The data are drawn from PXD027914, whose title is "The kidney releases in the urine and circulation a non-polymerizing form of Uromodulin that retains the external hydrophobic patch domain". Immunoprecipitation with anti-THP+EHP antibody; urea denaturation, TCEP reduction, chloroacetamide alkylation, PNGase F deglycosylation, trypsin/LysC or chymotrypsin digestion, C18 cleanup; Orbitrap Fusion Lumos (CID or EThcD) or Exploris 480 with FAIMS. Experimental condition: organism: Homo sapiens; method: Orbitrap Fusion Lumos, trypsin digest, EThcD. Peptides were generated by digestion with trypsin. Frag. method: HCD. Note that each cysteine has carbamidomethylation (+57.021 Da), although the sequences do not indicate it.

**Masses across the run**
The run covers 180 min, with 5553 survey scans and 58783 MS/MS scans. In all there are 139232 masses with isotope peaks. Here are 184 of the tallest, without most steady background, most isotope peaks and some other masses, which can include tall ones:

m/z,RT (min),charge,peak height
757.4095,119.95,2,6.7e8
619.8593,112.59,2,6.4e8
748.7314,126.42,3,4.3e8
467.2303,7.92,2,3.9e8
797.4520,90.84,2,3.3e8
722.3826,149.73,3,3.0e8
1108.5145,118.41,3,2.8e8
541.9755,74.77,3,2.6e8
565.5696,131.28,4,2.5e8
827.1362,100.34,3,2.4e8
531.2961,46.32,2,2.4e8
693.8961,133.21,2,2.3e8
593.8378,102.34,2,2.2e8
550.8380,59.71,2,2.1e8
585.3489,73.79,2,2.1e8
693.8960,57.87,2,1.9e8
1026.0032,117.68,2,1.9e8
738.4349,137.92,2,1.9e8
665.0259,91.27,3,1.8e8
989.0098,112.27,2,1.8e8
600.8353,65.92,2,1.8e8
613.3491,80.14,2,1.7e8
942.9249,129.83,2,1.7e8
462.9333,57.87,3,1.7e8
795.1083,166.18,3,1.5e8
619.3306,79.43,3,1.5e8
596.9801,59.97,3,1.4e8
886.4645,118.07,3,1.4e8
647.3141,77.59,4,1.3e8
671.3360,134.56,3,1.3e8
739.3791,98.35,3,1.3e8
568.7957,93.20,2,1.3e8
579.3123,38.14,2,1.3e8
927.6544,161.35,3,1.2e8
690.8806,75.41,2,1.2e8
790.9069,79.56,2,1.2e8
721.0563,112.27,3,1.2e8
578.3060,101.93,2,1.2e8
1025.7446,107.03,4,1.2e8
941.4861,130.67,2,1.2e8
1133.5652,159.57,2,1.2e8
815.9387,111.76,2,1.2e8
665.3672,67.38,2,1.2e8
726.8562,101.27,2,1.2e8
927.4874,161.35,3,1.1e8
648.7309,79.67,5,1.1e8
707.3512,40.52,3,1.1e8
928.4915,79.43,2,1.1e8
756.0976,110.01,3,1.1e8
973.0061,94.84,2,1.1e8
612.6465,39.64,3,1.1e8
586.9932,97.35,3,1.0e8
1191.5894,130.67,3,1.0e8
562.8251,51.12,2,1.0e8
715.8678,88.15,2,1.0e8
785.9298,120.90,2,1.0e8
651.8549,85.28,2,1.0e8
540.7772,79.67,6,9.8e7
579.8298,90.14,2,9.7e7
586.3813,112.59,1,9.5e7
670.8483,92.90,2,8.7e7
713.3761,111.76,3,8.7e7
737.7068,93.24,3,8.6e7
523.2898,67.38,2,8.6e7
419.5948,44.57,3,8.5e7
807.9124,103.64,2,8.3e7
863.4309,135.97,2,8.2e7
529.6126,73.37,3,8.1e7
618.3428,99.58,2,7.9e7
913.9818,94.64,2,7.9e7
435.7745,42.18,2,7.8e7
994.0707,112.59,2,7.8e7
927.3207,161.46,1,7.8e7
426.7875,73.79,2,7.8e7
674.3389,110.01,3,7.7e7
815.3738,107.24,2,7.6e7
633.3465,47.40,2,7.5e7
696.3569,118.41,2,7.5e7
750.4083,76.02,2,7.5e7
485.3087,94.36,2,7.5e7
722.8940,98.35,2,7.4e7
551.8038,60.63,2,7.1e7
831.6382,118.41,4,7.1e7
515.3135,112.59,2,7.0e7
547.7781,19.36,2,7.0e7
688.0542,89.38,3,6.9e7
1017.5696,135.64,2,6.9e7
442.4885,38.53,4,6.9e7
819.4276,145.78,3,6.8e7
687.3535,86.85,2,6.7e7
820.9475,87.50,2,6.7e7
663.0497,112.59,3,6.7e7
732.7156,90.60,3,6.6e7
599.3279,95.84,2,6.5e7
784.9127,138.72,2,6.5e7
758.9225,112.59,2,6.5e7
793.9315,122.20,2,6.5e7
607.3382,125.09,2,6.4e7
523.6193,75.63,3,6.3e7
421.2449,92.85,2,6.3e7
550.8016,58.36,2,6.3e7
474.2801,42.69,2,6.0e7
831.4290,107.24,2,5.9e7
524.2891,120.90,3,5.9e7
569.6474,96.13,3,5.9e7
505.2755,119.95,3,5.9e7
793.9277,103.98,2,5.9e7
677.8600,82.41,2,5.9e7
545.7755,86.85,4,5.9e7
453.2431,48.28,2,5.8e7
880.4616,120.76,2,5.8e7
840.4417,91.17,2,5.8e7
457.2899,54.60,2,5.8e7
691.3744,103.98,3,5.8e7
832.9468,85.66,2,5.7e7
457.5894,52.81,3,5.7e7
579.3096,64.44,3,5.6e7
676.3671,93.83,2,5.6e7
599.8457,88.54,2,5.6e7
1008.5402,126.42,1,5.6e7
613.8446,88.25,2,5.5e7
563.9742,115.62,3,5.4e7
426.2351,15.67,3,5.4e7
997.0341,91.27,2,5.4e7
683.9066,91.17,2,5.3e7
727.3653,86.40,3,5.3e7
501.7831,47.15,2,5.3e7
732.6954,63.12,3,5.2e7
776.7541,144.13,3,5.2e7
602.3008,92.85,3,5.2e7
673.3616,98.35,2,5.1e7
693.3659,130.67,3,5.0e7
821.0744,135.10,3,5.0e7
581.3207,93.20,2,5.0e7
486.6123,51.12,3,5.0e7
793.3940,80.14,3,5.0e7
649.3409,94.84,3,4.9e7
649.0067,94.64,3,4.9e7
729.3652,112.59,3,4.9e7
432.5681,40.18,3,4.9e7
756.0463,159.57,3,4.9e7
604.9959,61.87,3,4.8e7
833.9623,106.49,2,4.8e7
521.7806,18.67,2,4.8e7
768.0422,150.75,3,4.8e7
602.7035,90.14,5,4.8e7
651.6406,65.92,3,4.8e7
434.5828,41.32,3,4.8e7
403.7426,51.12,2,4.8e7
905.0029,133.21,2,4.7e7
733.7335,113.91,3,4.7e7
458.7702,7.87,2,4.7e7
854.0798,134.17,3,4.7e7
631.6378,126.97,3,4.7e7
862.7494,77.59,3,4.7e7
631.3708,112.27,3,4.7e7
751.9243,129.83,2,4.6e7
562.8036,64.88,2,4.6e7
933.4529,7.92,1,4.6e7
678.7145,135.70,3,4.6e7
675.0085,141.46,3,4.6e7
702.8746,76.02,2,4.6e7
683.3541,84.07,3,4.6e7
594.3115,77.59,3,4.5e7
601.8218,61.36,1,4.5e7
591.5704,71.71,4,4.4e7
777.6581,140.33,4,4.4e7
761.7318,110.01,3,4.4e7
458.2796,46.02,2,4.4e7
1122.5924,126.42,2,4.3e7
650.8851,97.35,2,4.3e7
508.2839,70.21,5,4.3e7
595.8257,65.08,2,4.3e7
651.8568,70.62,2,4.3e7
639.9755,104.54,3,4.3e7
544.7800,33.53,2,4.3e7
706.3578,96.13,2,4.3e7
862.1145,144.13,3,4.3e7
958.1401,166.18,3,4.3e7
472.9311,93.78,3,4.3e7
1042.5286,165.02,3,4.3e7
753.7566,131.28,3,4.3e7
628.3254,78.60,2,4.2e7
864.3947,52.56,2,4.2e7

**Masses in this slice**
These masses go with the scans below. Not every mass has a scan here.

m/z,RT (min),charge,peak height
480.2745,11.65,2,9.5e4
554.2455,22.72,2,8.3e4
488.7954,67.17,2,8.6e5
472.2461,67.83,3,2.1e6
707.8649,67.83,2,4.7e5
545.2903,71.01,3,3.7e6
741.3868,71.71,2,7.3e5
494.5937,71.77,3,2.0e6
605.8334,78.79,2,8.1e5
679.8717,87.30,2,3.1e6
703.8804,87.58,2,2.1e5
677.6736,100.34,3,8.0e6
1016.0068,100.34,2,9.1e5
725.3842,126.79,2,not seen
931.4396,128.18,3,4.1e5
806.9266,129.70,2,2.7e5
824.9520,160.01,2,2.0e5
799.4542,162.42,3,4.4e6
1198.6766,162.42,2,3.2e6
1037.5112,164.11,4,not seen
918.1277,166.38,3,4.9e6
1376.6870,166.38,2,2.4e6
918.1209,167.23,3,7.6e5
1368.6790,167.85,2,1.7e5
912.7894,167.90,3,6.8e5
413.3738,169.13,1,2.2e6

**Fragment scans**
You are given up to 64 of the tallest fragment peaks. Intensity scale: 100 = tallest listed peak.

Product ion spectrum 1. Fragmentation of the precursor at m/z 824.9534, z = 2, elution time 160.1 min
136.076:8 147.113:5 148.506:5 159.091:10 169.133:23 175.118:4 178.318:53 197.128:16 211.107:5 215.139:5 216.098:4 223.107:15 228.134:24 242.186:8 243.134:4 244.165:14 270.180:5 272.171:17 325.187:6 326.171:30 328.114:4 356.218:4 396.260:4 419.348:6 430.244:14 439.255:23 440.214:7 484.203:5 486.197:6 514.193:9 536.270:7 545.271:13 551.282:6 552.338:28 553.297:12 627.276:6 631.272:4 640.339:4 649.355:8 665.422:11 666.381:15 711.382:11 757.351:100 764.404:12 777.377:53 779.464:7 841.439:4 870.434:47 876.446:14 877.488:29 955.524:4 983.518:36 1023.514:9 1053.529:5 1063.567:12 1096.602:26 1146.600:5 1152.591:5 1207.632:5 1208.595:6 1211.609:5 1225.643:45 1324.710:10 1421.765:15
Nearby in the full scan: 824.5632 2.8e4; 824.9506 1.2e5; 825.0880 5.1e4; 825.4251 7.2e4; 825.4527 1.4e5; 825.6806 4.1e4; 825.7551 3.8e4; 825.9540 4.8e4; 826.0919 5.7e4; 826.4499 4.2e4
Peptide call: INPVELLIPDDWPK
How sure: almost certain, 99%
Fragment matches: y1 147.11 | W immonium 159.09 | PV-CO internal 169.13 | PV internal 197.13 | b2-NH3 211.11 | EL-CO internal 215.14 | b2 228.13 | EL internal 243.13 | y2 244.17 | b3 325.19 | PVE internal 326.17 | PDD internal 328.11 | ELL internal 356.22 | y3 430.24 | PVEL internal 439.26 | NPVE internal 440.21 | PDDW internal 514.19 | b5-NH3 536.27 | y4 545.27 | PVELL internal 552.34 | b5 553.30 | b6-NH3 649.36 | PVELLI internal 665.42 | b6 666.38 | y12(2+) 711.38 | y6 757.35 | b7 779.46 | y7 870.43 | y8 983.52 | y9 1096.60 | y10-H2O 1207.63 | y10 1225.64 | y11 1324.71 | y12 1421.77

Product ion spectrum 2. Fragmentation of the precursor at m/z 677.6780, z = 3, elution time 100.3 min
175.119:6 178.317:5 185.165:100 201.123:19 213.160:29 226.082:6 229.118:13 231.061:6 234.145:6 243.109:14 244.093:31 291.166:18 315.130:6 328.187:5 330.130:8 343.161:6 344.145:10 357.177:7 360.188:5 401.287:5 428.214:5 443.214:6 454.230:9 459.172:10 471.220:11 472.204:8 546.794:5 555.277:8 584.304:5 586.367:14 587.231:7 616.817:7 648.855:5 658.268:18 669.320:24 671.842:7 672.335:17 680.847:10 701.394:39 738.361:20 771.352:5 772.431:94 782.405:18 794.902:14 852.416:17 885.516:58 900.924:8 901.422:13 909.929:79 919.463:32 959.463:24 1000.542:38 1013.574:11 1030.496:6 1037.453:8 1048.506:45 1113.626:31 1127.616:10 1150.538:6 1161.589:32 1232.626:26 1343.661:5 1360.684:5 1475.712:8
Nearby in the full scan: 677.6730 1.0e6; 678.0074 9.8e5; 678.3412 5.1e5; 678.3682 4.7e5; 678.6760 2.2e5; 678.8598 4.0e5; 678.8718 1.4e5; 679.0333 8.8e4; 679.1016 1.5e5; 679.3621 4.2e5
Peptide call: IVDDLDQAIEHINTYGSK
How sure: highly likely, 90%
Fragment matches: a2 185.17 | DL-CO internal 201.12 | b2 213.16 | DL internal 229.12 | DD internal 231.06 | y2 234.15 | DQ internal 244.09 | y3 291.17 | DQA internal 315.13 | b3 328.19 | VDD internal 330.13 | DDL internal 344.15 | LDQ internal 357.18 | LDQA internal 428.21 | b4 443.21 | y4 454.23 | DDLD internal 459.17 | DLDQ internal 472.20 | y5 555.28 | y11(2+) 616.82 | y6 669.32 | y12-H2O(2+) 671.84 | y12-NH3(2+) 672.34 | y12(2+) 680.85 | y13(2+) 738.36 | y7 782.41 | y14(2+) 794.90 | y15(2+) 852.42 | y16-H2O(2+) 900.92 | y16-NH3(2+) 901.42 | y16(2+) 909.93 | y8 919.46 | y17(2+) 959.46 | y9-H2O 1030.50 | y9 1048.51 | y10 1161.59 | y11 1232.63 | y12-NH3 1343.66 | y12 1360.68 | y13 1475.71

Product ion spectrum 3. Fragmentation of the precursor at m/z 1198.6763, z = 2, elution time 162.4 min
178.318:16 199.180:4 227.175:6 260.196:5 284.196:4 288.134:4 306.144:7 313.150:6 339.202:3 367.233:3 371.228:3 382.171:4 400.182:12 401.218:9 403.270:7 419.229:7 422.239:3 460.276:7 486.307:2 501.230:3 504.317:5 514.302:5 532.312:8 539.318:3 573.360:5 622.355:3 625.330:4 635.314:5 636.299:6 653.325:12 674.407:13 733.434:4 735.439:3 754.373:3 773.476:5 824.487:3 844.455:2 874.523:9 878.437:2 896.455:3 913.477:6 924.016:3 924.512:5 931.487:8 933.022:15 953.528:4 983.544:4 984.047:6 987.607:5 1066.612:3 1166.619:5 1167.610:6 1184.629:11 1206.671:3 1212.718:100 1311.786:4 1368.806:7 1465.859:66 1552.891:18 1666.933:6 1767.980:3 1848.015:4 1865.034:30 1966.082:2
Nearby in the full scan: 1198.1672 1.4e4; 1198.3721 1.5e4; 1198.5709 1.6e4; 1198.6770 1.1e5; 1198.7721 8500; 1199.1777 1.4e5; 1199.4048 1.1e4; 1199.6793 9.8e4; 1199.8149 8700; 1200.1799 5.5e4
Peptide call: LLGFTPTNSPGVPQLTVTLAELK
How sure: almost certain, 99%
Fragment matches: a2 199.18 | b2 227.18 | y2 260.20 | b3 284.20 | GFT-H2O internal 288.13 | GFT internal 306.14 | PTN internal 313.15 | PQL internal 339.20 | y3-H2O 371.23 | PTNS internal 400.18 | LGFT internal 419.23 | y4 460.28 | a5 504.32 | b5-H2O 514.30 | b5 532.31 | PQLTV internal 539.32 | y5 573.36 | y6 674.41 | y14(2+) 733.43 | y7 773.48 | b8 844.46 | y8 874.52 | b9-H2O 913.48 | y18-H2O(2+) 924.02 | y18-NH3(2+) 924.51 | b9 931.49 | y18(2+) 933.02 | y19(2+) 983.54 | y19(2+) isotope 984.05 | y9 987.61 | b12-H2O 1166.62 | b12-NH3 1167.61 | b12 1184.63 | y11 1212.72 | y12 1311.79 | y13 1368.81 | y14 1465.86 | y15 1552.89 | y16 1666.93 | y17 1767.98 | y18-NH3 1848.02 | y18 1865.03 | y19 1966.08

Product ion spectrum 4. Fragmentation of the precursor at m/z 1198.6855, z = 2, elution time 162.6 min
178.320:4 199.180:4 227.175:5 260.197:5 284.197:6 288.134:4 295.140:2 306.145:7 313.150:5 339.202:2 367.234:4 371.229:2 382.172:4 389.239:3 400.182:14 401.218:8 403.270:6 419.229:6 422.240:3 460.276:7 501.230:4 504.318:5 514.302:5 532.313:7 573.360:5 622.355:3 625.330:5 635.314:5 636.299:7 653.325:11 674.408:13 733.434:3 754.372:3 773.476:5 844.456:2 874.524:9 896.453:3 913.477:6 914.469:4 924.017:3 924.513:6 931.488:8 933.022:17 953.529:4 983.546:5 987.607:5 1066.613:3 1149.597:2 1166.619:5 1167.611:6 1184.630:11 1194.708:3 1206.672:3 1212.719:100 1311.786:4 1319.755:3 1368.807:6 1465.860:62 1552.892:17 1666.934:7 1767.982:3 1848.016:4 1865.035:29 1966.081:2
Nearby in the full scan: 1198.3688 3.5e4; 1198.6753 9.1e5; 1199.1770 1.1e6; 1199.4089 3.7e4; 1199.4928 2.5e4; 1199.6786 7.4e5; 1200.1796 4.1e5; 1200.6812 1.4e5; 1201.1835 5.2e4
Same precursor as scan 3 and at about the same time. Shared peaks include scan 3's y14(2+), y15, y16, y17, y18, y18(2+), y19 and y19(2+).
Peptide call: LLGFTPTNSPGVPQLTVTLAELK
How sure: highly likely, 90%
Fragment matches: a2 199.18 | b2 227.18 | y2 260.20 | b3 284.20 | GFT-H2O internal 288.13 | PTN-H2O internal 295.14 | GFT internal 306.15 | PTN internal 313.15 | PQL internal 339.20 | y3-H2O 371.23 | y3 389.24 | PTNS internal 400.18 | LGFT internal 419.23 | y4 460.28 | a5 504.32 | b5-H2O 514.30 | b5 532.31 | y5 573.36 | y6 674.41 | y14(2+) 733.43 | y7 773.48 | b8 844.46 | y8 874.52 | b9-H2O 913.48 | b9-NH3 914.47 | y18-H2O(2+) 924.02 | y18-NH3(2+) 924.51 | b9 931.49 | y18(2+) 933.02 | y19(2+) 983.55 | y9 987.61 | b12-H2O 1166.62 | b12-NH3 1167.61 | b12 1184.63 | y11-H2O 1194.71 | y11 1212.72 | y12 1311.79 | y13 1368.81 | y14 1465.86 | y15 1552.89 | y16 1666.93 | y17 1767.98 | y18-NH3 1848.02 | y18 1865.04 | y19 1966.08

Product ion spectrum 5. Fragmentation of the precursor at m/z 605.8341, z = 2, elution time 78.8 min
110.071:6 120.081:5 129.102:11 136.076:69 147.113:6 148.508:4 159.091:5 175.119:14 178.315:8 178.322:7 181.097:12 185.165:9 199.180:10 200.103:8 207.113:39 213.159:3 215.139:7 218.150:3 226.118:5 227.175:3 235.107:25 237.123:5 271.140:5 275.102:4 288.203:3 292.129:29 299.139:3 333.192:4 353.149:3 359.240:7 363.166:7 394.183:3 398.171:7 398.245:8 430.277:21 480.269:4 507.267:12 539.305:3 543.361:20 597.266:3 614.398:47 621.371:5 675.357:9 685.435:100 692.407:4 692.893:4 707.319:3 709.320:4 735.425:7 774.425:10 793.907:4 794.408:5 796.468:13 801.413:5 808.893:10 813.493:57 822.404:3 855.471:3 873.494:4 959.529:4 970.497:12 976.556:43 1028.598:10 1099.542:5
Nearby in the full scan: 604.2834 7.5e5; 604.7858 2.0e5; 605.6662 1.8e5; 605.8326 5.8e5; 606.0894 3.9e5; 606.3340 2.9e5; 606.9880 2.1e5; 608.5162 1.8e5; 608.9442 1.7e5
Peptide call: AYYQAALAAIR
How sure: almost certain, 99%
Fragment matches: Y immonium 136.08 | y1 175.12 | QA internal 200.10 | a2 207.11 | b2 235.11 | QAA internal 271.14 | y2 288.20 | YQ internal 292.13 | y3 359.24 | YQA internal 363.17 | b3 398.17 | y4 430.28 | y9-NH3(2+) 480.27 | y5 543.36 | b5 597.27 | y6 614.40 | y7 685.44 | y8-NH3 796.47 | y8 813.49 | y9-NH3 959.53 | y9 976.56
Likely interfering peptide: HAANIPAVVYGGNKPAESVTILAK, charge 4, m/z 605.84; its peaks: y1 147.11 | y2 218.15 | b4 394.18 | b5 507.27 | b7 675.36 | b8 774.43 | b9 873.49 | y10 1028.60

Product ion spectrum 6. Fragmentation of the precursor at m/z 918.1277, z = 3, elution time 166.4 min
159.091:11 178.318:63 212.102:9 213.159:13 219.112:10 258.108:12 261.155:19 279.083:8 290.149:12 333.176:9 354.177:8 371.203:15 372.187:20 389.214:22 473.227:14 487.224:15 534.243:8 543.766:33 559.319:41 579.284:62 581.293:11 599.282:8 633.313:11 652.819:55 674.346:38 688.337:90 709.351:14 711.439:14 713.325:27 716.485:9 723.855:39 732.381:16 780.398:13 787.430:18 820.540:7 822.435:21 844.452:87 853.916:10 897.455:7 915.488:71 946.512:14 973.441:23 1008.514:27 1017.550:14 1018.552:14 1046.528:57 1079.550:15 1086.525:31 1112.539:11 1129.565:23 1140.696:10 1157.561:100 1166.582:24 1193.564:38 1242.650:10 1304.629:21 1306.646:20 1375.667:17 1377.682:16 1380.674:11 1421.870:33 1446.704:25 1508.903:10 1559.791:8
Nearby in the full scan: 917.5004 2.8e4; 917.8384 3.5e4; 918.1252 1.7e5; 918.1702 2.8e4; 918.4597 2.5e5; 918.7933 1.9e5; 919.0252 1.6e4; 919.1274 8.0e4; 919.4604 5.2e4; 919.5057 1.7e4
Peptide call: FPDPAANPYLAFAALM[+15.9949]MAGLDGIQNK
How sure: about even, 60%
Alternative assignments: PFDPAANPYLAFAALM[+15.9949]MAGLDGIQNK (less likely, 30%)
Fragment matches (first sequence): NP internal 212.10 | AF internal 219.11 | y2 261.16 | M[+15.9949]M internal 279.08 | AFA internal 290.15 | PAAN internal 354.18 | y3-H2O 371.20 | y3-NH3 372.19 | y3 389.21 | y5 559.32 | b6 599.28 | y6 674.35 | b7 713.33 | y7 787.43 | y8 844.45 | y9 915.49 | b9 973.44 | y10 1046.53 | b10 1086.53 | a11 1129.57 | b11 1157.56 | y11 1193.56 | y12-CH4SO 1242.65 | b12 1304.63 | y12 1306.65 | b13 1375.67 | y13 1377.68 | b14 1446.70 | b15 1559.79

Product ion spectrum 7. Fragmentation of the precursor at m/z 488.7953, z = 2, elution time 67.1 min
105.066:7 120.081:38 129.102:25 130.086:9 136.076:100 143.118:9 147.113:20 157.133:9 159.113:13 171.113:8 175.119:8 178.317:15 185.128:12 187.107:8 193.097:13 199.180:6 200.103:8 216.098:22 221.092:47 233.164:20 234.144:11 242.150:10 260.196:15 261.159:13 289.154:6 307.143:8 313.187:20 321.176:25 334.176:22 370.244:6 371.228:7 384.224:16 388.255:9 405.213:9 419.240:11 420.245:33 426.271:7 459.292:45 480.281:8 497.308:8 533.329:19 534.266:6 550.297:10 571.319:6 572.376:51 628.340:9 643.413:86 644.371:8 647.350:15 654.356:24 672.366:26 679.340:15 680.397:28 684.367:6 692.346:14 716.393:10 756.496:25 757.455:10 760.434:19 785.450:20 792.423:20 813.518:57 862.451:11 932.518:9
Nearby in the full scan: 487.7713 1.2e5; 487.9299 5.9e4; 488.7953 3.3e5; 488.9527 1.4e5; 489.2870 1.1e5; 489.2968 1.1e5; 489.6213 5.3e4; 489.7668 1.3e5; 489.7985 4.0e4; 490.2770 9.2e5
Peptide call: YGLAIAQIK
How sure: highly likely, 85%
Alternative assignments: YGLALAQIK (less likely, 15%)
Fragment matches (first sequence): y1-H2O 129.10 | y1-NH3 130.09 | Y immonium 136.08 | GL-CO internal 143.12 | y1 147.11 | LA-CO internal 157.13 | GL internal 171.11 | LA internal 185.13 | a2 193.10 | AQ internal 200.10 | b2 221.09 | QI internal 242.15 | y2 260.20 | IAQ internal 313.19 | b3 334.18 | y3-H2O 370.24 | y3-NH3 371.23 | AIAQ internal 384.22 | y3 388.26 | b4 405.21 | IAQI internal 426.27 | y4 459.29 | prec-NH3(2+) 480.28 | b6-H2O 571.32 | y5 572.38 | y6 643.41 | y7 756.50 | y8 813.52
Likely interfering peptide: LRAETTLFIVSSK, charge 3, m/z 488.95; its peaks: y2 234.14 | y3 321.18 | y4 420.25 | y5 533.33 | b6 672.37 | y6 680.40 | b7 785.45 | b8 932.52

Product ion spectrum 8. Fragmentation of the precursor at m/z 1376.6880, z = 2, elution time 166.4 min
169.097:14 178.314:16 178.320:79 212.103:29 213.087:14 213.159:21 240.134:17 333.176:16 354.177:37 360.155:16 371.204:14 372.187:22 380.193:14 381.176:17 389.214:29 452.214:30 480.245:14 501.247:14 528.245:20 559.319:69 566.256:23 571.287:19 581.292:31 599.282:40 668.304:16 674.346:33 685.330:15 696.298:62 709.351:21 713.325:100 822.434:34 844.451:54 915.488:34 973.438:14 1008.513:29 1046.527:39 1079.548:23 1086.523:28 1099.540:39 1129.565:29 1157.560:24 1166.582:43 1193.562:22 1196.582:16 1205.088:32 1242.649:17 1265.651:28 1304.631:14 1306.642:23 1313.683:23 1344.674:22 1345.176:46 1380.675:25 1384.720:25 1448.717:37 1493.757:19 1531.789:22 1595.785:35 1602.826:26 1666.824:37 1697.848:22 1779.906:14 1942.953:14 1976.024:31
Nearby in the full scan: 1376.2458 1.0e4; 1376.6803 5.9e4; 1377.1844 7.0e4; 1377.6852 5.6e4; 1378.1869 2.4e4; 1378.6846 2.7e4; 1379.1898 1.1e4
Peptide call: FPDPAANPYLAFAALM[+15.9949]MAGLDGIQNK
How sure: highly likely, 90%
Fragment matches: PA internal 169.10 | NP internal 212.10 | PD internal 213.09 | PAA internal 240.13 | PAAN internal 354.18 | b3 360.16 | y3-H2O 371.20 | y3-NH3 372.19 | PDPA internal 381.18 | y3 389.21 | PDPAA internal 452.21 | b5 528.25 | y5 559.32 | PDPAAN internal 566.26 | a6 571.29 | b6 599.28 | y6 674.35 | a7 685.33 | b7-NH3 696.30 | b7 713.33 | y8 844.45 | y9 915.49 | b9 973.44 | y10 1046.53 | b10 1086.52 | a11 1129.57 | b11 1157.56 | y11 1193.56 | y12-CH4SO 1242.65 | b12 1304.63 | y12 1306.64 | y13-CH4SO 1313.68 | prec-CH4SO(2+) 1344.67 | prec-CH4SO(2+) isotope 1345.18 | y14-CH4SO 1384.72 | y14 1448.72 | y15-CH4SO 1531.79 | y15 1595.79 | y16-CH4SO 1602.83 | y16 1666.82 | y17 1779.91 | y19-CH4SO 1976.02

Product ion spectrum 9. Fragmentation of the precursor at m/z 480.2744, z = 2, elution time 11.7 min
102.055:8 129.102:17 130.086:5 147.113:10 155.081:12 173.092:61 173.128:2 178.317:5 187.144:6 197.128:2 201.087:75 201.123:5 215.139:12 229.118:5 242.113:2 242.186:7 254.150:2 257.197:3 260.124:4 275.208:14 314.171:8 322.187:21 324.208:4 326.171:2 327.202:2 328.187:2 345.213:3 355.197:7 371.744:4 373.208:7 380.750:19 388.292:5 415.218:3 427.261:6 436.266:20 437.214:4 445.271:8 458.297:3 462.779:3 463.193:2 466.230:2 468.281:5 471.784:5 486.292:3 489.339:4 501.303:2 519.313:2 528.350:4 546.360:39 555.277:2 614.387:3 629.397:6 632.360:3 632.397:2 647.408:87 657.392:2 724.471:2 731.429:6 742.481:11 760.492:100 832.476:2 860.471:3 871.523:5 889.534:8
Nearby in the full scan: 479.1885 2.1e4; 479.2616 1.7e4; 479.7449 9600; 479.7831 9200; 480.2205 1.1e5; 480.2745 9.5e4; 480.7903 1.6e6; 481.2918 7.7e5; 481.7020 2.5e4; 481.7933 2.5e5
Peptide call: VEVLDEKK
How sure: highly likely, 90%
Fragment matches: E immonium 102.06 | y1-H2O 129.10 | y1-NH3 130.09 | y1 147.11 | a2 201.12 | b2 229.12 | y2-H2O 257.20 | y2 275.21 | b3 328.19 | y5 632.36 | y6 731.43 | y7 860.47

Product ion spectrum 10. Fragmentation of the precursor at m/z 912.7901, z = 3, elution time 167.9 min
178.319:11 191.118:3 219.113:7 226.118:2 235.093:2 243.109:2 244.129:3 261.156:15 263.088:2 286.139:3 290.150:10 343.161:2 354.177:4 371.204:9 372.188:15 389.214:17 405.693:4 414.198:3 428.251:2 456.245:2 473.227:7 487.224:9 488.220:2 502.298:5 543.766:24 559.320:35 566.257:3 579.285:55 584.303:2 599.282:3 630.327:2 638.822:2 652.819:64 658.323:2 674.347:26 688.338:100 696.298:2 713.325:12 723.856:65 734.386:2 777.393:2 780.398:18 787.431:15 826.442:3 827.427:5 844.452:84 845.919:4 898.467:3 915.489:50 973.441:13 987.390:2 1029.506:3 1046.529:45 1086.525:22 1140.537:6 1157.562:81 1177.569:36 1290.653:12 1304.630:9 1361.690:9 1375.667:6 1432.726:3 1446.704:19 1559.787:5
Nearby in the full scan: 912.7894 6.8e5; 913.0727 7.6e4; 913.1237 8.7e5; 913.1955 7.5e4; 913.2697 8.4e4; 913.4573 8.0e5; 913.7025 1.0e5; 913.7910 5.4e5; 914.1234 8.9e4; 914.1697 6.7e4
Against scan 8, the neutral mass is about 16.01 Da lighter. Recurring here: scan 8's b11, b12, y3, y5, y6, y8, y9 and y10. Shifted by that mass: scan 8's y11 to 1177.57, y12 to 1290.65, y14 to 1432.73.
Peptide call: FPDPAANPYLAFAALMMAGLDGIQNK
How sure: about even, 50%
Alternative assignments: PFDPAANPYLAFAALMMAGLDGIQNK (about even, 45%)
Fragment matches (first sequence): AF-CO internal 191.12 | AF internal 219.11 | MM-CO internal 235.09 | QN internal 243.11 | y2-NH3 244.13 | y2 261.16 | MM internal 263.09 | GLD internal 286.14 | AFA internal 290.15 | GLDG internal 343.16 | PAAN internal 354.18 | y3-H2O 371.20 | y3-NH3 372.19 | y3 389.21 | DGIQ internal 414.20 | y4 502.30 | y5 559.32 | PDPAAN internal 566.26 | b6 599.28 | y6 674.35 | b7-NH3 696.30 | b7 713.33 | y7 787.43 | y8-H2O 826.44 | y8-NH3 827.43 | y8 844.45 | y9-NH3 898.47 | y9 915.49 | b9 973.44 | y10-NH3 1029.51 | y10 1046.53 | b10 1086.53 | b11-NH3 1140.54 | b11 1157.56 | y11 1177.57 | y12 1290.65 | b12 1304.63 | y13 1361.69 | b13 1375.67 | y14 1432.73 | b14 1446.70 | b15 1559.79

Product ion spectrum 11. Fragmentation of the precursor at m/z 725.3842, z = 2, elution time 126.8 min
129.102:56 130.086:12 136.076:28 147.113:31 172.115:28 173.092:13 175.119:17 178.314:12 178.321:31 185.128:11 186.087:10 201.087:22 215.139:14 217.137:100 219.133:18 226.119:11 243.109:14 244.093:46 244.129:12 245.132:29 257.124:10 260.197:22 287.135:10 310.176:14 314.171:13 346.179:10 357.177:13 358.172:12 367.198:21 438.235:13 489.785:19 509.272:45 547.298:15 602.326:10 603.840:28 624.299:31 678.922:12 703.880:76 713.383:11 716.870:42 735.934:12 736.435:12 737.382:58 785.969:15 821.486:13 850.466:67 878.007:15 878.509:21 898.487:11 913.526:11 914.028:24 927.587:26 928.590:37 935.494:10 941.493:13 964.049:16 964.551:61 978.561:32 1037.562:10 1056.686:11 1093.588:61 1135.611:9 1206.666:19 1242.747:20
Peptide call: [+43.0058]-AELDKLLDAAGYK
How sure: highly likely, 85%
Alternative assignments: something else (less likely, 15%)
Fragment matches: y1-H2O 129.10 | y1-NH3 130.09 | Y immonium 136.08 | y1 147.11 | b2 244.09 | DK internal 244.13 | y2 310.18 | b3 357.18 | y3 367.20 | y4 438.24 | y9(2+) 489.79 | y5 509.27 | y10(2+) 547.30 | y11(2+) 603.84 | y6 624.30 | b6 713.38 | prec-NH3(2+) 716.87 | y7 737.38 | y8 850.47 | b8 941.49 | y9 978.56 | y10 1093.59 | y11 1206.67

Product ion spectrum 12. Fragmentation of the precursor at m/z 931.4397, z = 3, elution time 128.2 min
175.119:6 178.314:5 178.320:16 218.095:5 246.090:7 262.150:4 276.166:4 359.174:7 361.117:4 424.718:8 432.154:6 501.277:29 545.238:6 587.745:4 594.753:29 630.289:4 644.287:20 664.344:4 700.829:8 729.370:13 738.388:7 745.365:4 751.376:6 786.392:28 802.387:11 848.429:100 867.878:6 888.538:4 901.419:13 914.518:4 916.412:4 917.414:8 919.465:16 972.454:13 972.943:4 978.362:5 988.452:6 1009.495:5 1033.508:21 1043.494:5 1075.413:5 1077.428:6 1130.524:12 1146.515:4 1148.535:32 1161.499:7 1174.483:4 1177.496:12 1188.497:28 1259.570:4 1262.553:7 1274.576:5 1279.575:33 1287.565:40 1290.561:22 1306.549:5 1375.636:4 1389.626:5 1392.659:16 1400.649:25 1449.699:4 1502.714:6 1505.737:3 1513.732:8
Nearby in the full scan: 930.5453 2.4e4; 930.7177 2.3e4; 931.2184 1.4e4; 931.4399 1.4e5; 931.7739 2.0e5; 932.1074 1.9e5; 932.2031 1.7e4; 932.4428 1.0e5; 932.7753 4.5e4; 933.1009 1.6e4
Peptide call: unknown

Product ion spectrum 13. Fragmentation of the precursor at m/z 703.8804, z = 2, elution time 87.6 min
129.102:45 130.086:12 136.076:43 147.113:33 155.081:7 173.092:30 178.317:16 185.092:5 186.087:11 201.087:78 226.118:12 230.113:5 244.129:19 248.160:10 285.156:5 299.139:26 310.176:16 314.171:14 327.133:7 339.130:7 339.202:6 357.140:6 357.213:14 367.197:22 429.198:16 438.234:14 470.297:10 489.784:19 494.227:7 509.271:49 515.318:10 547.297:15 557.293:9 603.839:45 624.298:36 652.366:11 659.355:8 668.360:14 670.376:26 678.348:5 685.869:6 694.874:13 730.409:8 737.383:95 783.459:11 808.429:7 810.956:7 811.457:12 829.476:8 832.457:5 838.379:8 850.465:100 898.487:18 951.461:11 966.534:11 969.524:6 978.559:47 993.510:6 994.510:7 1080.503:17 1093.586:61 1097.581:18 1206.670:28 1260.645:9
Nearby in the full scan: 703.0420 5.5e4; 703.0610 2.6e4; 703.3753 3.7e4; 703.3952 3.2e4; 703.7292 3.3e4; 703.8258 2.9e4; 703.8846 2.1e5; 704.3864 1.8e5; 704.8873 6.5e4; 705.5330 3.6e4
Compared with scan 11, the neutral mass is about 43.01 Da lighter. The peaks in common include that scan's y7, y8, y9, y9(2+), y10, y10(2+), y11 and y11(2+). Moved by the same mass: scan 11's b2 to 201.09, b3 to 314.17, b6 to 670.38, b8 to 898.49.
Peptide call: AELDKLLDAAGYK
How sure: almost certain, 99%
Fragment matches: y1-H2O 129.10 | y1-NH3 130.09 | Y immonium 136.08 | y1 147.11 | a2 173.09 | b2 201.09 | DK internal 244.13 | y2 310.18 | b3 314.17 | LDK internal 357.21 | y3 367.20 | b4 429.20 | y4 438.23 | LDKL internal 470.30 | y9(2+) 489.78 | y5 509.27 | y10(2+) 547.30 | b5 557.29 | y11(2+) 603.84 | y6 624.30 | b6-H2O 652.37 | y12-H2O(2+) 659.36 | y12(2+) 668.36 | b6 670.38 | prec-H2O(2+) 694.87 | y7 737.38 | b7 783.46 | y8-H2O 832.46 | y8 850.47 | b8 898.49 | b9 969.52 | y9 978.56 | y10 1093.59 | b11 1097.58 | y11 1206.67 | b12 1260.65

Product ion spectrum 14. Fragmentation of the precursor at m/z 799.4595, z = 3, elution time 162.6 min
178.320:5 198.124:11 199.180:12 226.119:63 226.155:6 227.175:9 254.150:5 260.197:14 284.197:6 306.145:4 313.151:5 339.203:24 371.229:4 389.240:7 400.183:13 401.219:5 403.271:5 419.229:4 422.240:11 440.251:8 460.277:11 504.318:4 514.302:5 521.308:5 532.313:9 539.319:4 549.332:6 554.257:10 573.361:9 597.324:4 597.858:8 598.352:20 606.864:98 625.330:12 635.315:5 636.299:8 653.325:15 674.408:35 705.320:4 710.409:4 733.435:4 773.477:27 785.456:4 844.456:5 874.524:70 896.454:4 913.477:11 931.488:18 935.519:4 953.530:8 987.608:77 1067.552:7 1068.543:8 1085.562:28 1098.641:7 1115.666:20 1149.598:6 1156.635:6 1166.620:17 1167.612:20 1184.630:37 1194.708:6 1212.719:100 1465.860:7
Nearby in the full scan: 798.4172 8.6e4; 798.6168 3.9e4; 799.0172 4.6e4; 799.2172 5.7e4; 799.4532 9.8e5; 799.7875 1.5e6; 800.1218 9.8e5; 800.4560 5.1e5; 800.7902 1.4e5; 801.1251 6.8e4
The same neutral mass as scan 4, at another charge and at about the same time. Recurring here: that scan's y5, y6, y7, y8, y9, y11, y14 and y14(2+).
Peptide call: LLGFTPTNSPGVPQLTVTLAELK
How sure: highly likely, 90%
Fragment matches: PQ-CO internal 198.12 | a2 199.18 | PQ internal 226.12 | b2 227.18 | PGV internal 254.15 | y2 260.20 | b3 284.20 | GFT internal 306.15 | PTN internal 313.15 | PQL internal 339.20 | y3-H2O 371.23 | y3 389.24 | PTNS internal 400.18 | LGFT internal 419.23 | PQLT internal 440.25 | y4 460.28 | a5 504.32 | b5-H2O 514.30 | b5 532.31 | PQLTV internal 539.32 | y10-H2O(2+) 549.33 | PTNSPG internal 554.26 | y5 573.36 | y11-H2O(2+) 597.86 | y11-NH3(2+) 598.35 | y11(2+) 606.86 | y6 674.41 | y14(2+) 733.44 | y7 773.48 | b8 844.46 | y8 874.52 | b9-H2O 913.48 | b9 931.49 | y9 987.61 | b11-H2O 1067.55 | b11-NH3 1068.54 | b11 1085.56 | y10-NH3 1098.64 | y10 1115.67 | a12 1156.64 | b12-H2O 1166.62 | b12-NH3 1167.61 | b12 1184.63 | y11-H2O 1194.71 | y11 1212.72 | y14 1465.86

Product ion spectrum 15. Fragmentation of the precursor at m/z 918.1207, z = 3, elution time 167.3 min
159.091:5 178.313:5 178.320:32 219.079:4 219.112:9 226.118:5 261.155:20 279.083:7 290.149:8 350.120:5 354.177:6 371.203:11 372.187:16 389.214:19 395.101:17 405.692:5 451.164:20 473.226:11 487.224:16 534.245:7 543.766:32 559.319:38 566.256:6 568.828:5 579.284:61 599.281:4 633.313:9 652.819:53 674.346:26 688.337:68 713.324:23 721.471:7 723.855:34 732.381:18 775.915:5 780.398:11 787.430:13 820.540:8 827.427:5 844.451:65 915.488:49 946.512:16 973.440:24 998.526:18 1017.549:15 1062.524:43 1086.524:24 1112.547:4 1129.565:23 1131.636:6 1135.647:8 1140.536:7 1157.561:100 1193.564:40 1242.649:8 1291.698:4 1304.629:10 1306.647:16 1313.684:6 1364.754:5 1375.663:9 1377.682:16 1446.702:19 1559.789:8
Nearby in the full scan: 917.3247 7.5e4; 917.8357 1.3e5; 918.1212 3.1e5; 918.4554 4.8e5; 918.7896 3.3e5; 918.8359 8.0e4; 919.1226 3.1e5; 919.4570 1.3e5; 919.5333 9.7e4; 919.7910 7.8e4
Same neutral mass as scan 8, at another charge. A modification may sit on another residue here, which would move the fragments between the two sites. Recurring here: that scan's b12, y3, y5, y6, y8, y9, y11 and y12.
Peptide call: FPDPAANPYLAFAALMM[+15.9949]AGLDGIQNK
How sure: more likely than not, 75%
Alternative assignments: PFDPAANPYLAFAALMM[+15.9949]AGLDGIQNK (less likely, 20%)
Fragment matches (first sequence): M[+15.9949]A internal 219.08 | AF internal 219.11 | y2 261.16 | MM[+15.9949] internal 279.08 | AFA internal 290.15 | MM[+15.9949]A internal 350.12 | PAAN internal 354.18 | y3-H2O 371.20 | y3-NH3 372.19 | y3 389.21 | y5 559.32 | PDPAAN internal 566.26 | b6 599.28 | y6 674.35 | b7 713.32 | y7 787.43 | y8-NH3 827.43 | y8 844.45 | y9 915.49 | b9 973.44 | y10-CH4SO 998.53 | y10 1062.52 | b10 1086.52 | a11 1129.57 | b11-NH3 1140.54 | b11 1157.56 | y11 1193.56 | y12-CH4SO 1242.65 | b12 1304.63 | y12 1306.65 | y13-CH4SO 1313.68 | b13 1375.66 | y13 1377.68 | b14 1446.70 | b15 1559.79

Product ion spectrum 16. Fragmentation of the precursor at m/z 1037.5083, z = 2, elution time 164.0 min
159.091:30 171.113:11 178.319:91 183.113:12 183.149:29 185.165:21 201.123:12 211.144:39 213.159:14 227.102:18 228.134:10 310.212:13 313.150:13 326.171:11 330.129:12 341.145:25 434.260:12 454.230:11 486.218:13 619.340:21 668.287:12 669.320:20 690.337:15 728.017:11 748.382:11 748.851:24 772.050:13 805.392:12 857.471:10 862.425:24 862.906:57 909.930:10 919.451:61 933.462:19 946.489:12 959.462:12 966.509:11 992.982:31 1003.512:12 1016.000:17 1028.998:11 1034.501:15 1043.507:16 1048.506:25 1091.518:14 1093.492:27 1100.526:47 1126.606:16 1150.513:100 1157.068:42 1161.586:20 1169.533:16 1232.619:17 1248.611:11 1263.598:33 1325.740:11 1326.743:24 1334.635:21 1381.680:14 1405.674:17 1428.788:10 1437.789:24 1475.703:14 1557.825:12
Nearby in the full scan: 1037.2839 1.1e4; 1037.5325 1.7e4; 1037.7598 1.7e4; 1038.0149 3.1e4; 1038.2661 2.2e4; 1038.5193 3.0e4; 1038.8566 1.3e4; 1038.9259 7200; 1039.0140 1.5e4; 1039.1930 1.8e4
Compared with scan 2, this peptide measures about 42.99 Da heavier. The peaks in common include that scan's y6, y8, y9, y10, y11, y13, y16(2+) and y17(2+).
Peptide call: [+43.0058]-IVDDLDQAIEHINTYGSK
How sure: highly likely, 85%
Alternative assignments: something else (less likely, 15%)
Fragment matches: y4 454.23 | b4 486.22 | y6 669.32 | y16(2+) 909.93 | y8 919.45 | y17(2+) 959.46 | prec-NH3(2+) 1029.00 | y9 1048.51 | y10 1161.59 | y11 1232.62 | b12 1405.67 | y13 1475.70

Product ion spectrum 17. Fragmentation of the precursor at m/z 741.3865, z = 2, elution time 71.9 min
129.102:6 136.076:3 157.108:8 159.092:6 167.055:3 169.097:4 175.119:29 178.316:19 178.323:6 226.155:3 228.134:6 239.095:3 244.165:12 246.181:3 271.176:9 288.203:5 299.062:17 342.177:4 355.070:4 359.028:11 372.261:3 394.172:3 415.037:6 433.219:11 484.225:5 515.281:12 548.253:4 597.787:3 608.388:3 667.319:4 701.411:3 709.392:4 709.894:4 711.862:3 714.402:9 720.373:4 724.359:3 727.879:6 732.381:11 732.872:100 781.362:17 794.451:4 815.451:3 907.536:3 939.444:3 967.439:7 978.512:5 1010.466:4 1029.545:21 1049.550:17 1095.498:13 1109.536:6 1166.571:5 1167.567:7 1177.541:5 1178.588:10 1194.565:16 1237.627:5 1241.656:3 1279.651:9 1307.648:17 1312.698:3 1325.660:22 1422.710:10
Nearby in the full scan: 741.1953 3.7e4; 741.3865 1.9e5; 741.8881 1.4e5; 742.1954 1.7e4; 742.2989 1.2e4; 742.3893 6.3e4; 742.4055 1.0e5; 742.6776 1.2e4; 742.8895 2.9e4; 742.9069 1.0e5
Peptide call: RFEAYNWQVIR
How sure: almost certain, 99%
Fragment matches: Y immonium 136.08 | y1-H2O 157.11 | W immonium 159.09 | y1 175.12 | QV internal 228.13 | y2-NH3 271.18 | y2 288.20 | b3 433.22 | b7(2+) 484.23 | b8(2+) 548.25 | b9(2+) 597.79 | b5 667.32 | y5 701.41 | prec-H2O(2+) 732.38 | prec-NH3(2+) 732.87 | b6 781.36 | y6 815.45 | a7 939.44 | b7 967.44 | y7 978.51 | y8 1049.55 | b8 1095.50 | a9 1166.57 | a9 isotope 1167.57 | b9-NH3 1177.54 | y9 1178.59 | b9 1194.57 | a10 1279.65 | b10 1307.65 | y10 1325.66

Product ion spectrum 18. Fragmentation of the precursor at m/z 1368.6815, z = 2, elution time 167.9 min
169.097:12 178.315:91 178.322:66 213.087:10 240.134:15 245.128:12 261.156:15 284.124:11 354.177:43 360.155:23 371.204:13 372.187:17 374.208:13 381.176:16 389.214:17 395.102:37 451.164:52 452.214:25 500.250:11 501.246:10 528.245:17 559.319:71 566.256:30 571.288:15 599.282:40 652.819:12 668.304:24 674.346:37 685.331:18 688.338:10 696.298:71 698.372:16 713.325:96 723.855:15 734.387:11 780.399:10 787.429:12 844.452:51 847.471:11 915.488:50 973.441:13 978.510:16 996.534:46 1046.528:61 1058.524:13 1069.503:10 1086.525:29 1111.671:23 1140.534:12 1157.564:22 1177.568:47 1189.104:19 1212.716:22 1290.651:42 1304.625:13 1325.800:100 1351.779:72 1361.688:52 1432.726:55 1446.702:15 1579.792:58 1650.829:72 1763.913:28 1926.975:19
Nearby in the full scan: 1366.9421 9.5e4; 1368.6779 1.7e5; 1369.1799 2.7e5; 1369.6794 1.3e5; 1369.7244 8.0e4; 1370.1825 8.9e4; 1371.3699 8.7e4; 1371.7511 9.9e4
Against scan 8, this peptide measures about 16.01 Da lighter. Shared peaks include scan 8's b11, b12, y3, y5, y6, y8, y9 and y10. Shifted by that mass: scan 8's y11 to 1177.57, y12 to 1290.65, y14 to 1432.73, y15 to 1579.79, y16 to 1650.83.
Peptide call: FPDPAANPYLAFAALMMAGLDGIQNK
How sure: almost certain, 98%
Fragment matches: PA internal 169.10 | PD internal 213.09 | PAA internal 240.13 | b2 245.13 | y2 261.16 | DPA internal 284.12 | PAAN internal 354.18 | b3 360.16 | y3-H2O 371.20 | y3-NH3 372.19 | PYL internal 374.21 | PDPA internal 381.18 | y3 389.21 | PDPAA internal 452.21 | a5 500.25 | b5 528.25 | y5 559.32 | PDPAAN internal 566.26 | a6 571.29 | b6 599.28 | y6 674.35 | a7 685.33 | b7-NH3 696.30 | b7 713.33 | y7 787.43 | y8 844.45 | y9 915.49 | b9 973.44 | y10 1046.53 | a10 1058.52 | b10-NH3 1069.50 | b10 1086.53 | b11-NH3 1140.53 | b11 1157.56 | y11 1177.57 | y23(2+) 1189.10 | y12 1290.65 | b12 1304.63 | y13 1361.69 | y14 1432.73 | b14 1446.70 | y15 1579.79 | y16 1650.83 | y17 1763.91 | y18 1926.98

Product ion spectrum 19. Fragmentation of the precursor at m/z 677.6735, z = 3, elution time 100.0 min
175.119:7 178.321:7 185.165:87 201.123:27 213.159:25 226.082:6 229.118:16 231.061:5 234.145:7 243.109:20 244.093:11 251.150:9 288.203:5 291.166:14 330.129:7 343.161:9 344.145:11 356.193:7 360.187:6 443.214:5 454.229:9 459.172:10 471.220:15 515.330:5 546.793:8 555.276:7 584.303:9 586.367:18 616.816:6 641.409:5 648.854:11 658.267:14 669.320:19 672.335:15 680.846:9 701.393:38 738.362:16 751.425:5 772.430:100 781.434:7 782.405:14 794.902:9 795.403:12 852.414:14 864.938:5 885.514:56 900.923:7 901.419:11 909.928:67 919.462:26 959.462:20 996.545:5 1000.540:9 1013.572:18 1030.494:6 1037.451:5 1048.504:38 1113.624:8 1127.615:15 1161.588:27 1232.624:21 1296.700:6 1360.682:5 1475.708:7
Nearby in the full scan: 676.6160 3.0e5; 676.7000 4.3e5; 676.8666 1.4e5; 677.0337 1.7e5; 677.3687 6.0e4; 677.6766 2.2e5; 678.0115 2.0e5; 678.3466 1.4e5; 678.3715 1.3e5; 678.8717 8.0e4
The same precursor as scan 2 and at about the same time. Recurring here: scan 2's y12, y12(2+), y13, y13(2+), y14(2+), y15(2+), y16(2+) and y17(2+).
Peptide call: IVDDLDQAIEHINTYGSK
How sure: almost certain, 99%
Fragment matches: a2 185.17 | b2 213.16 | DD internal 231.06 | y2 234.15 | DQ internal 244.09 | HI internal 251.15 | y3 291.17 | VDD internal 330.13 | DDL internal 344.15 | b4 443.21 | y4 454.23 | DDLD internal 459.17 | y5 555.28 | y11(2+) 616.82 | y6 669.32 | y12-NH3(2+) 672.34 | y12(2+) 680.85 | y13(2+) 738.36 | y7 782.41 | y14(2+) 794.90 | y14(2+) isotope 795.40 | y15(2+) 852.41 | y16-H2O(2+) 900.92 | y16-NH3(2+) 901.42 | y16(2+) 909.93 | y8 919.46 | y17(2+) 959.46 | y9-H2O 1030.49 | y9 1048.50 | y10 1161.59 | y11 1232.62 | y12 1360.68 | y13 1475.71
Likely interfering peptide: DINQLADANLLR, charge 2, m/z 678.37; its peaks: y1 175.12 | b2 229.12 | y2 288.20 | b3 343.16 | b4 471.22 | y4 515.33 | b5 584.30 | y5 586.37 | y6 701.39 | y7 772.43 | y8 885.51 | y9 1013.57 | y10 1127.62

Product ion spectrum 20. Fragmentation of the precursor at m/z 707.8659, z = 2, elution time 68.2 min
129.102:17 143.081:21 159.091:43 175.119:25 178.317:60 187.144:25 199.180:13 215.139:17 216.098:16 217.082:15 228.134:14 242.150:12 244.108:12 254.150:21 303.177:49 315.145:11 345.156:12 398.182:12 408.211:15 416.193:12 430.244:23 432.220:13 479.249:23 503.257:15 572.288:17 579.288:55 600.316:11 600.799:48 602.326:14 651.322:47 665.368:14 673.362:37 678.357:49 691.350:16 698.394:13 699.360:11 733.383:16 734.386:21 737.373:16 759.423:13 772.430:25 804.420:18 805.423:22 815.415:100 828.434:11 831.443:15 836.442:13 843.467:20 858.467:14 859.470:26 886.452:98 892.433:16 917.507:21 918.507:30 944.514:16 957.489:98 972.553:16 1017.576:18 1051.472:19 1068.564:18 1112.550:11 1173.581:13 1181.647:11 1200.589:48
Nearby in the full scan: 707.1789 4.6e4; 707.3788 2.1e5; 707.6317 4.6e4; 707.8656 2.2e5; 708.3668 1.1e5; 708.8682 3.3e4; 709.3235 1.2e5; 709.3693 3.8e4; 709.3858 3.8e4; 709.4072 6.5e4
Peptide call: LTGWAAHVFEQR
How sure: almost certain, 99%
Fragment matches: AA internal 143.08 | W immonium 159.09 | y1 175.12 | a2 187.14 | b2 215.14 | GW internal 244.11 | b3-H2O 254.15 | y2 303.18 | GWA internal 315.15 | TGW internal 345.16 | y6(2+) 408.21 | TGWA internal 416.19 | y3 432.22 | y8(2+) 479.25 | y9(2+) 572.29 | y4 579.29 | b6 600.32 | y10(2+) 600.80 | y11(2+) 651.32 | y5 678.36 | b7 737.37 | y6 815.42 | b8 836.44 | y7 886.45 | y8 957.49 | b10 1112.55 | y10 1200.59

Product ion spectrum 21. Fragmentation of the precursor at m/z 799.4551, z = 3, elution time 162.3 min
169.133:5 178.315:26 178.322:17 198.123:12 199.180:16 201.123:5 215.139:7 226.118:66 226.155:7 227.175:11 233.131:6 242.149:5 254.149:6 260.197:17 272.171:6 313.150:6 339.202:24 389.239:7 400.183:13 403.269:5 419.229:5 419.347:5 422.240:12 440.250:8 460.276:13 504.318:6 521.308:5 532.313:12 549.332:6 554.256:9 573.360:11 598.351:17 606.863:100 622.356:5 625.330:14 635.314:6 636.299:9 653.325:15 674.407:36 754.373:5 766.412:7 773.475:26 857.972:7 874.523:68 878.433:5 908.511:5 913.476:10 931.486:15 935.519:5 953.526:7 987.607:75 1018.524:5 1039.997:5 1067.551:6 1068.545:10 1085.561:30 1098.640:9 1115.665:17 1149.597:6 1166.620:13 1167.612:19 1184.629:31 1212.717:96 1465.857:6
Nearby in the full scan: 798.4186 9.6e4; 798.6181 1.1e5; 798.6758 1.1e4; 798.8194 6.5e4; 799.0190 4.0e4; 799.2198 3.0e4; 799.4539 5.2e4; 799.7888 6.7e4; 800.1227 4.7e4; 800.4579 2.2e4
The same neutral mass as scan 3, at another charge and at about the same time. The peaks in common include that scan's y4, y5, y6, y7, y8, y9, y11 and y14.
Peptide call: LLGFTPTNSPGVPQLTVTLAELK
How sure: almost certain, 99%
Fragment matches: PQ-CO internal 198.12 | a2 199.18 | TV internal 201.12 | LT internal 215.14 | PQ internal 226.12 | b2 227.18 | QL internal 242.15 | PGV internal 254.15 | y2 260.20 | PTN internal 313.15 | PQL internal 339.20 | y3 389.24 | PTNS internal 400.18 | LGFT internal 419.23 | PQLT internal 440.25 | y4 460.28 | a5 504.32 | b5 532.31 | y10-H2O(2+) 549.33 | PTNSPG internal 554.26 | y5 573.36 | y11-NH3(2+) 598.35 | y11(2+) 606.86 | y6 674.41 | y7 773.48 | y8 874.52 | b9-H2O 913.48 | b9 931.49 | y9 987.61 | b11-H2O 1067.55 | b11 1085.56 | y10-NH3 1098.64 | y10 1115.67 | b12-H2O 1166.62 | b12-NH3 1167.61 | b12 1184.63 | y11 1212.72 | y14 1465.86

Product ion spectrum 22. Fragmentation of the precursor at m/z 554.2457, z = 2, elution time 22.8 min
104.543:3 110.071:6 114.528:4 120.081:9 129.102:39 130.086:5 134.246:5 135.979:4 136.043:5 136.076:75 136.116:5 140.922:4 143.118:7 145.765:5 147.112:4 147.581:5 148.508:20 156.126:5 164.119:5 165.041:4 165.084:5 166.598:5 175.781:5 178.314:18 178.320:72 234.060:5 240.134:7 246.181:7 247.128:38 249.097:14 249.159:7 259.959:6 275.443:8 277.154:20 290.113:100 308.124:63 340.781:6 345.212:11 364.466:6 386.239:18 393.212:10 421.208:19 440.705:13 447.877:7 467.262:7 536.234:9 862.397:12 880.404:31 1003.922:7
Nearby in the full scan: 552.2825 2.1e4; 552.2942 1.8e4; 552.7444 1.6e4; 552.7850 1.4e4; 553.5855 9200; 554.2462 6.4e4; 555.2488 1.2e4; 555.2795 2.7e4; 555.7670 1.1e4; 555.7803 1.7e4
Peptide call: no confident match

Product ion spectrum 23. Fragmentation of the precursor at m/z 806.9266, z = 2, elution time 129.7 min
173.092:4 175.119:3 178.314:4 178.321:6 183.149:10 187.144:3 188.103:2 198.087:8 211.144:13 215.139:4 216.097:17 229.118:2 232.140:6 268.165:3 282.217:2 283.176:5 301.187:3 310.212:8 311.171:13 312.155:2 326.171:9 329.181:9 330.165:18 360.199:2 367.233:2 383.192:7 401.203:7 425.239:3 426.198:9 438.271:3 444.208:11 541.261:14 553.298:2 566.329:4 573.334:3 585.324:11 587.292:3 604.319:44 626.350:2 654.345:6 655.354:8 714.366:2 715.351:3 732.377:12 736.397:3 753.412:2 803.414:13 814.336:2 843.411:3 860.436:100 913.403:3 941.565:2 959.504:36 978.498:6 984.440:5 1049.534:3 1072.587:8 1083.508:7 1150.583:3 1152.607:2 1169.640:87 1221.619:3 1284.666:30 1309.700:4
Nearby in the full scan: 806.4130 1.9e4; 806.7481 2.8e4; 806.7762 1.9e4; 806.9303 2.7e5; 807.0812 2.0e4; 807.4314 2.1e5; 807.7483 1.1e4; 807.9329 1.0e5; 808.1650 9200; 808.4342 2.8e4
Peptide call: [+43.0058]-ATIDPLVGAQPFQGR
How sure: more likely than not, 80%
Alternative assignments: something else (less likely, 20%)
Fragment matches: y1 175.12 | PL-CO internal 183.15 | TI-CO internal 187.14 | a2 188.10 | b2-H2O 198.09 | PL internal 211.14 | TI internal 215.14 | b2 216.10 | ID internal 229.12 | y2 232.14 | a3 301.19 | PLV internal 310.21 | b3-H2O 311.17 | TID-H2O internal 312.16 | IDP internal 326.17 | b3 329.18 | TID internal 330.17 | y3 360.20 | PLVG internal 367.23 | DPLV internal 425.24 | b4-H2O 426.20 | PLVGA internal 438.27 | b4 444.21 | b5 541.26 | PLVGAQ internal 566.33 | y11(2+) 585.32 | y5-NH3 587.29 | y5 604.32 | a6 626.35 | b6 654.35 | y6-NH3 715.35 | y6 732.38 | b7 753.41 | y7 803.41 | y8-NH3 843.41 | y8 860.44 | y9 959.50 | y10 1072.59 | y11-NH3 1152.61 | y11 1169.64 | y12 1284.67

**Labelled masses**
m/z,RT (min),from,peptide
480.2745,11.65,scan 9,VEVLDEKK
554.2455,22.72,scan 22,unlabelled
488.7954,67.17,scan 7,YGLAIAQIK
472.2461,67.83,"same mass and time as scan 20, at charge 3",LTGWAAHVFEQR
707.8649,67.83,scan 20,LTGWAAHVFEQR
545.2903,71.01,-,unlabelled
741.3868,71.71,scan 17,RFEAYNWQVIR
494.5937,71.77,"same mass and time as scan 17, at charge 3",RFEAYNWQVIR
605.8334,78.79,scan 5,AYYQAALAAIR
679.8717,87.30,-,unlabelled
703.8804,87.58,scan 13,AELDKLLDAAGYK
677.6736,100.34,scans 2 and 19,IVDDLDQAIEHINTYGSK
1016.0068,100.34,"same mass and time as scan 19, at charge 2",IVDDLDQAIEHINTYGSK
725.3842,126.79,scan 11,[+43.0058]-AELDKLLDAAGYK
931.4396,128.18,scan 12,unlabelled
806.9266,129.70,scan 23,[+43.0058]-ATIDPLVGAQPFQGR (uncertain)
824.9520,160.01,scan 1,INPVELLIPDDWPK
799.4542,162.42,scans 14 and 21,LLGFTPTNSPGVPQLTVTLAELK
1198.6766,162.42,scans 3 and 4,LLGFTPTNSPGVPQLTVTLAELK
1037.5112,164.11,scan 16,[+43.0058]-IVDDLDQAIEHINTYGSK
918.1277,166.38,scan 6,FPDPAANPYLAFAALM[+15.9949]MAGLDGIQNK (uncertain)
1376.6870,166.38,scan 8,FPDPAANPYLAFAALM[+15.9949]MAGLDGIQNK
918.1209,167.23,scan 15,FPDPAANPYLAFAALMM[+15.9949]AGLDGIQNK (uncertain)
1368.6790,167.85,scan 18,FPDPAANPYLAFAALMMAGLDGIQNK
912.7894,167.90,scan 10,FPDPAANPYLAFAALMMAGLDGIQNK (uncertain)
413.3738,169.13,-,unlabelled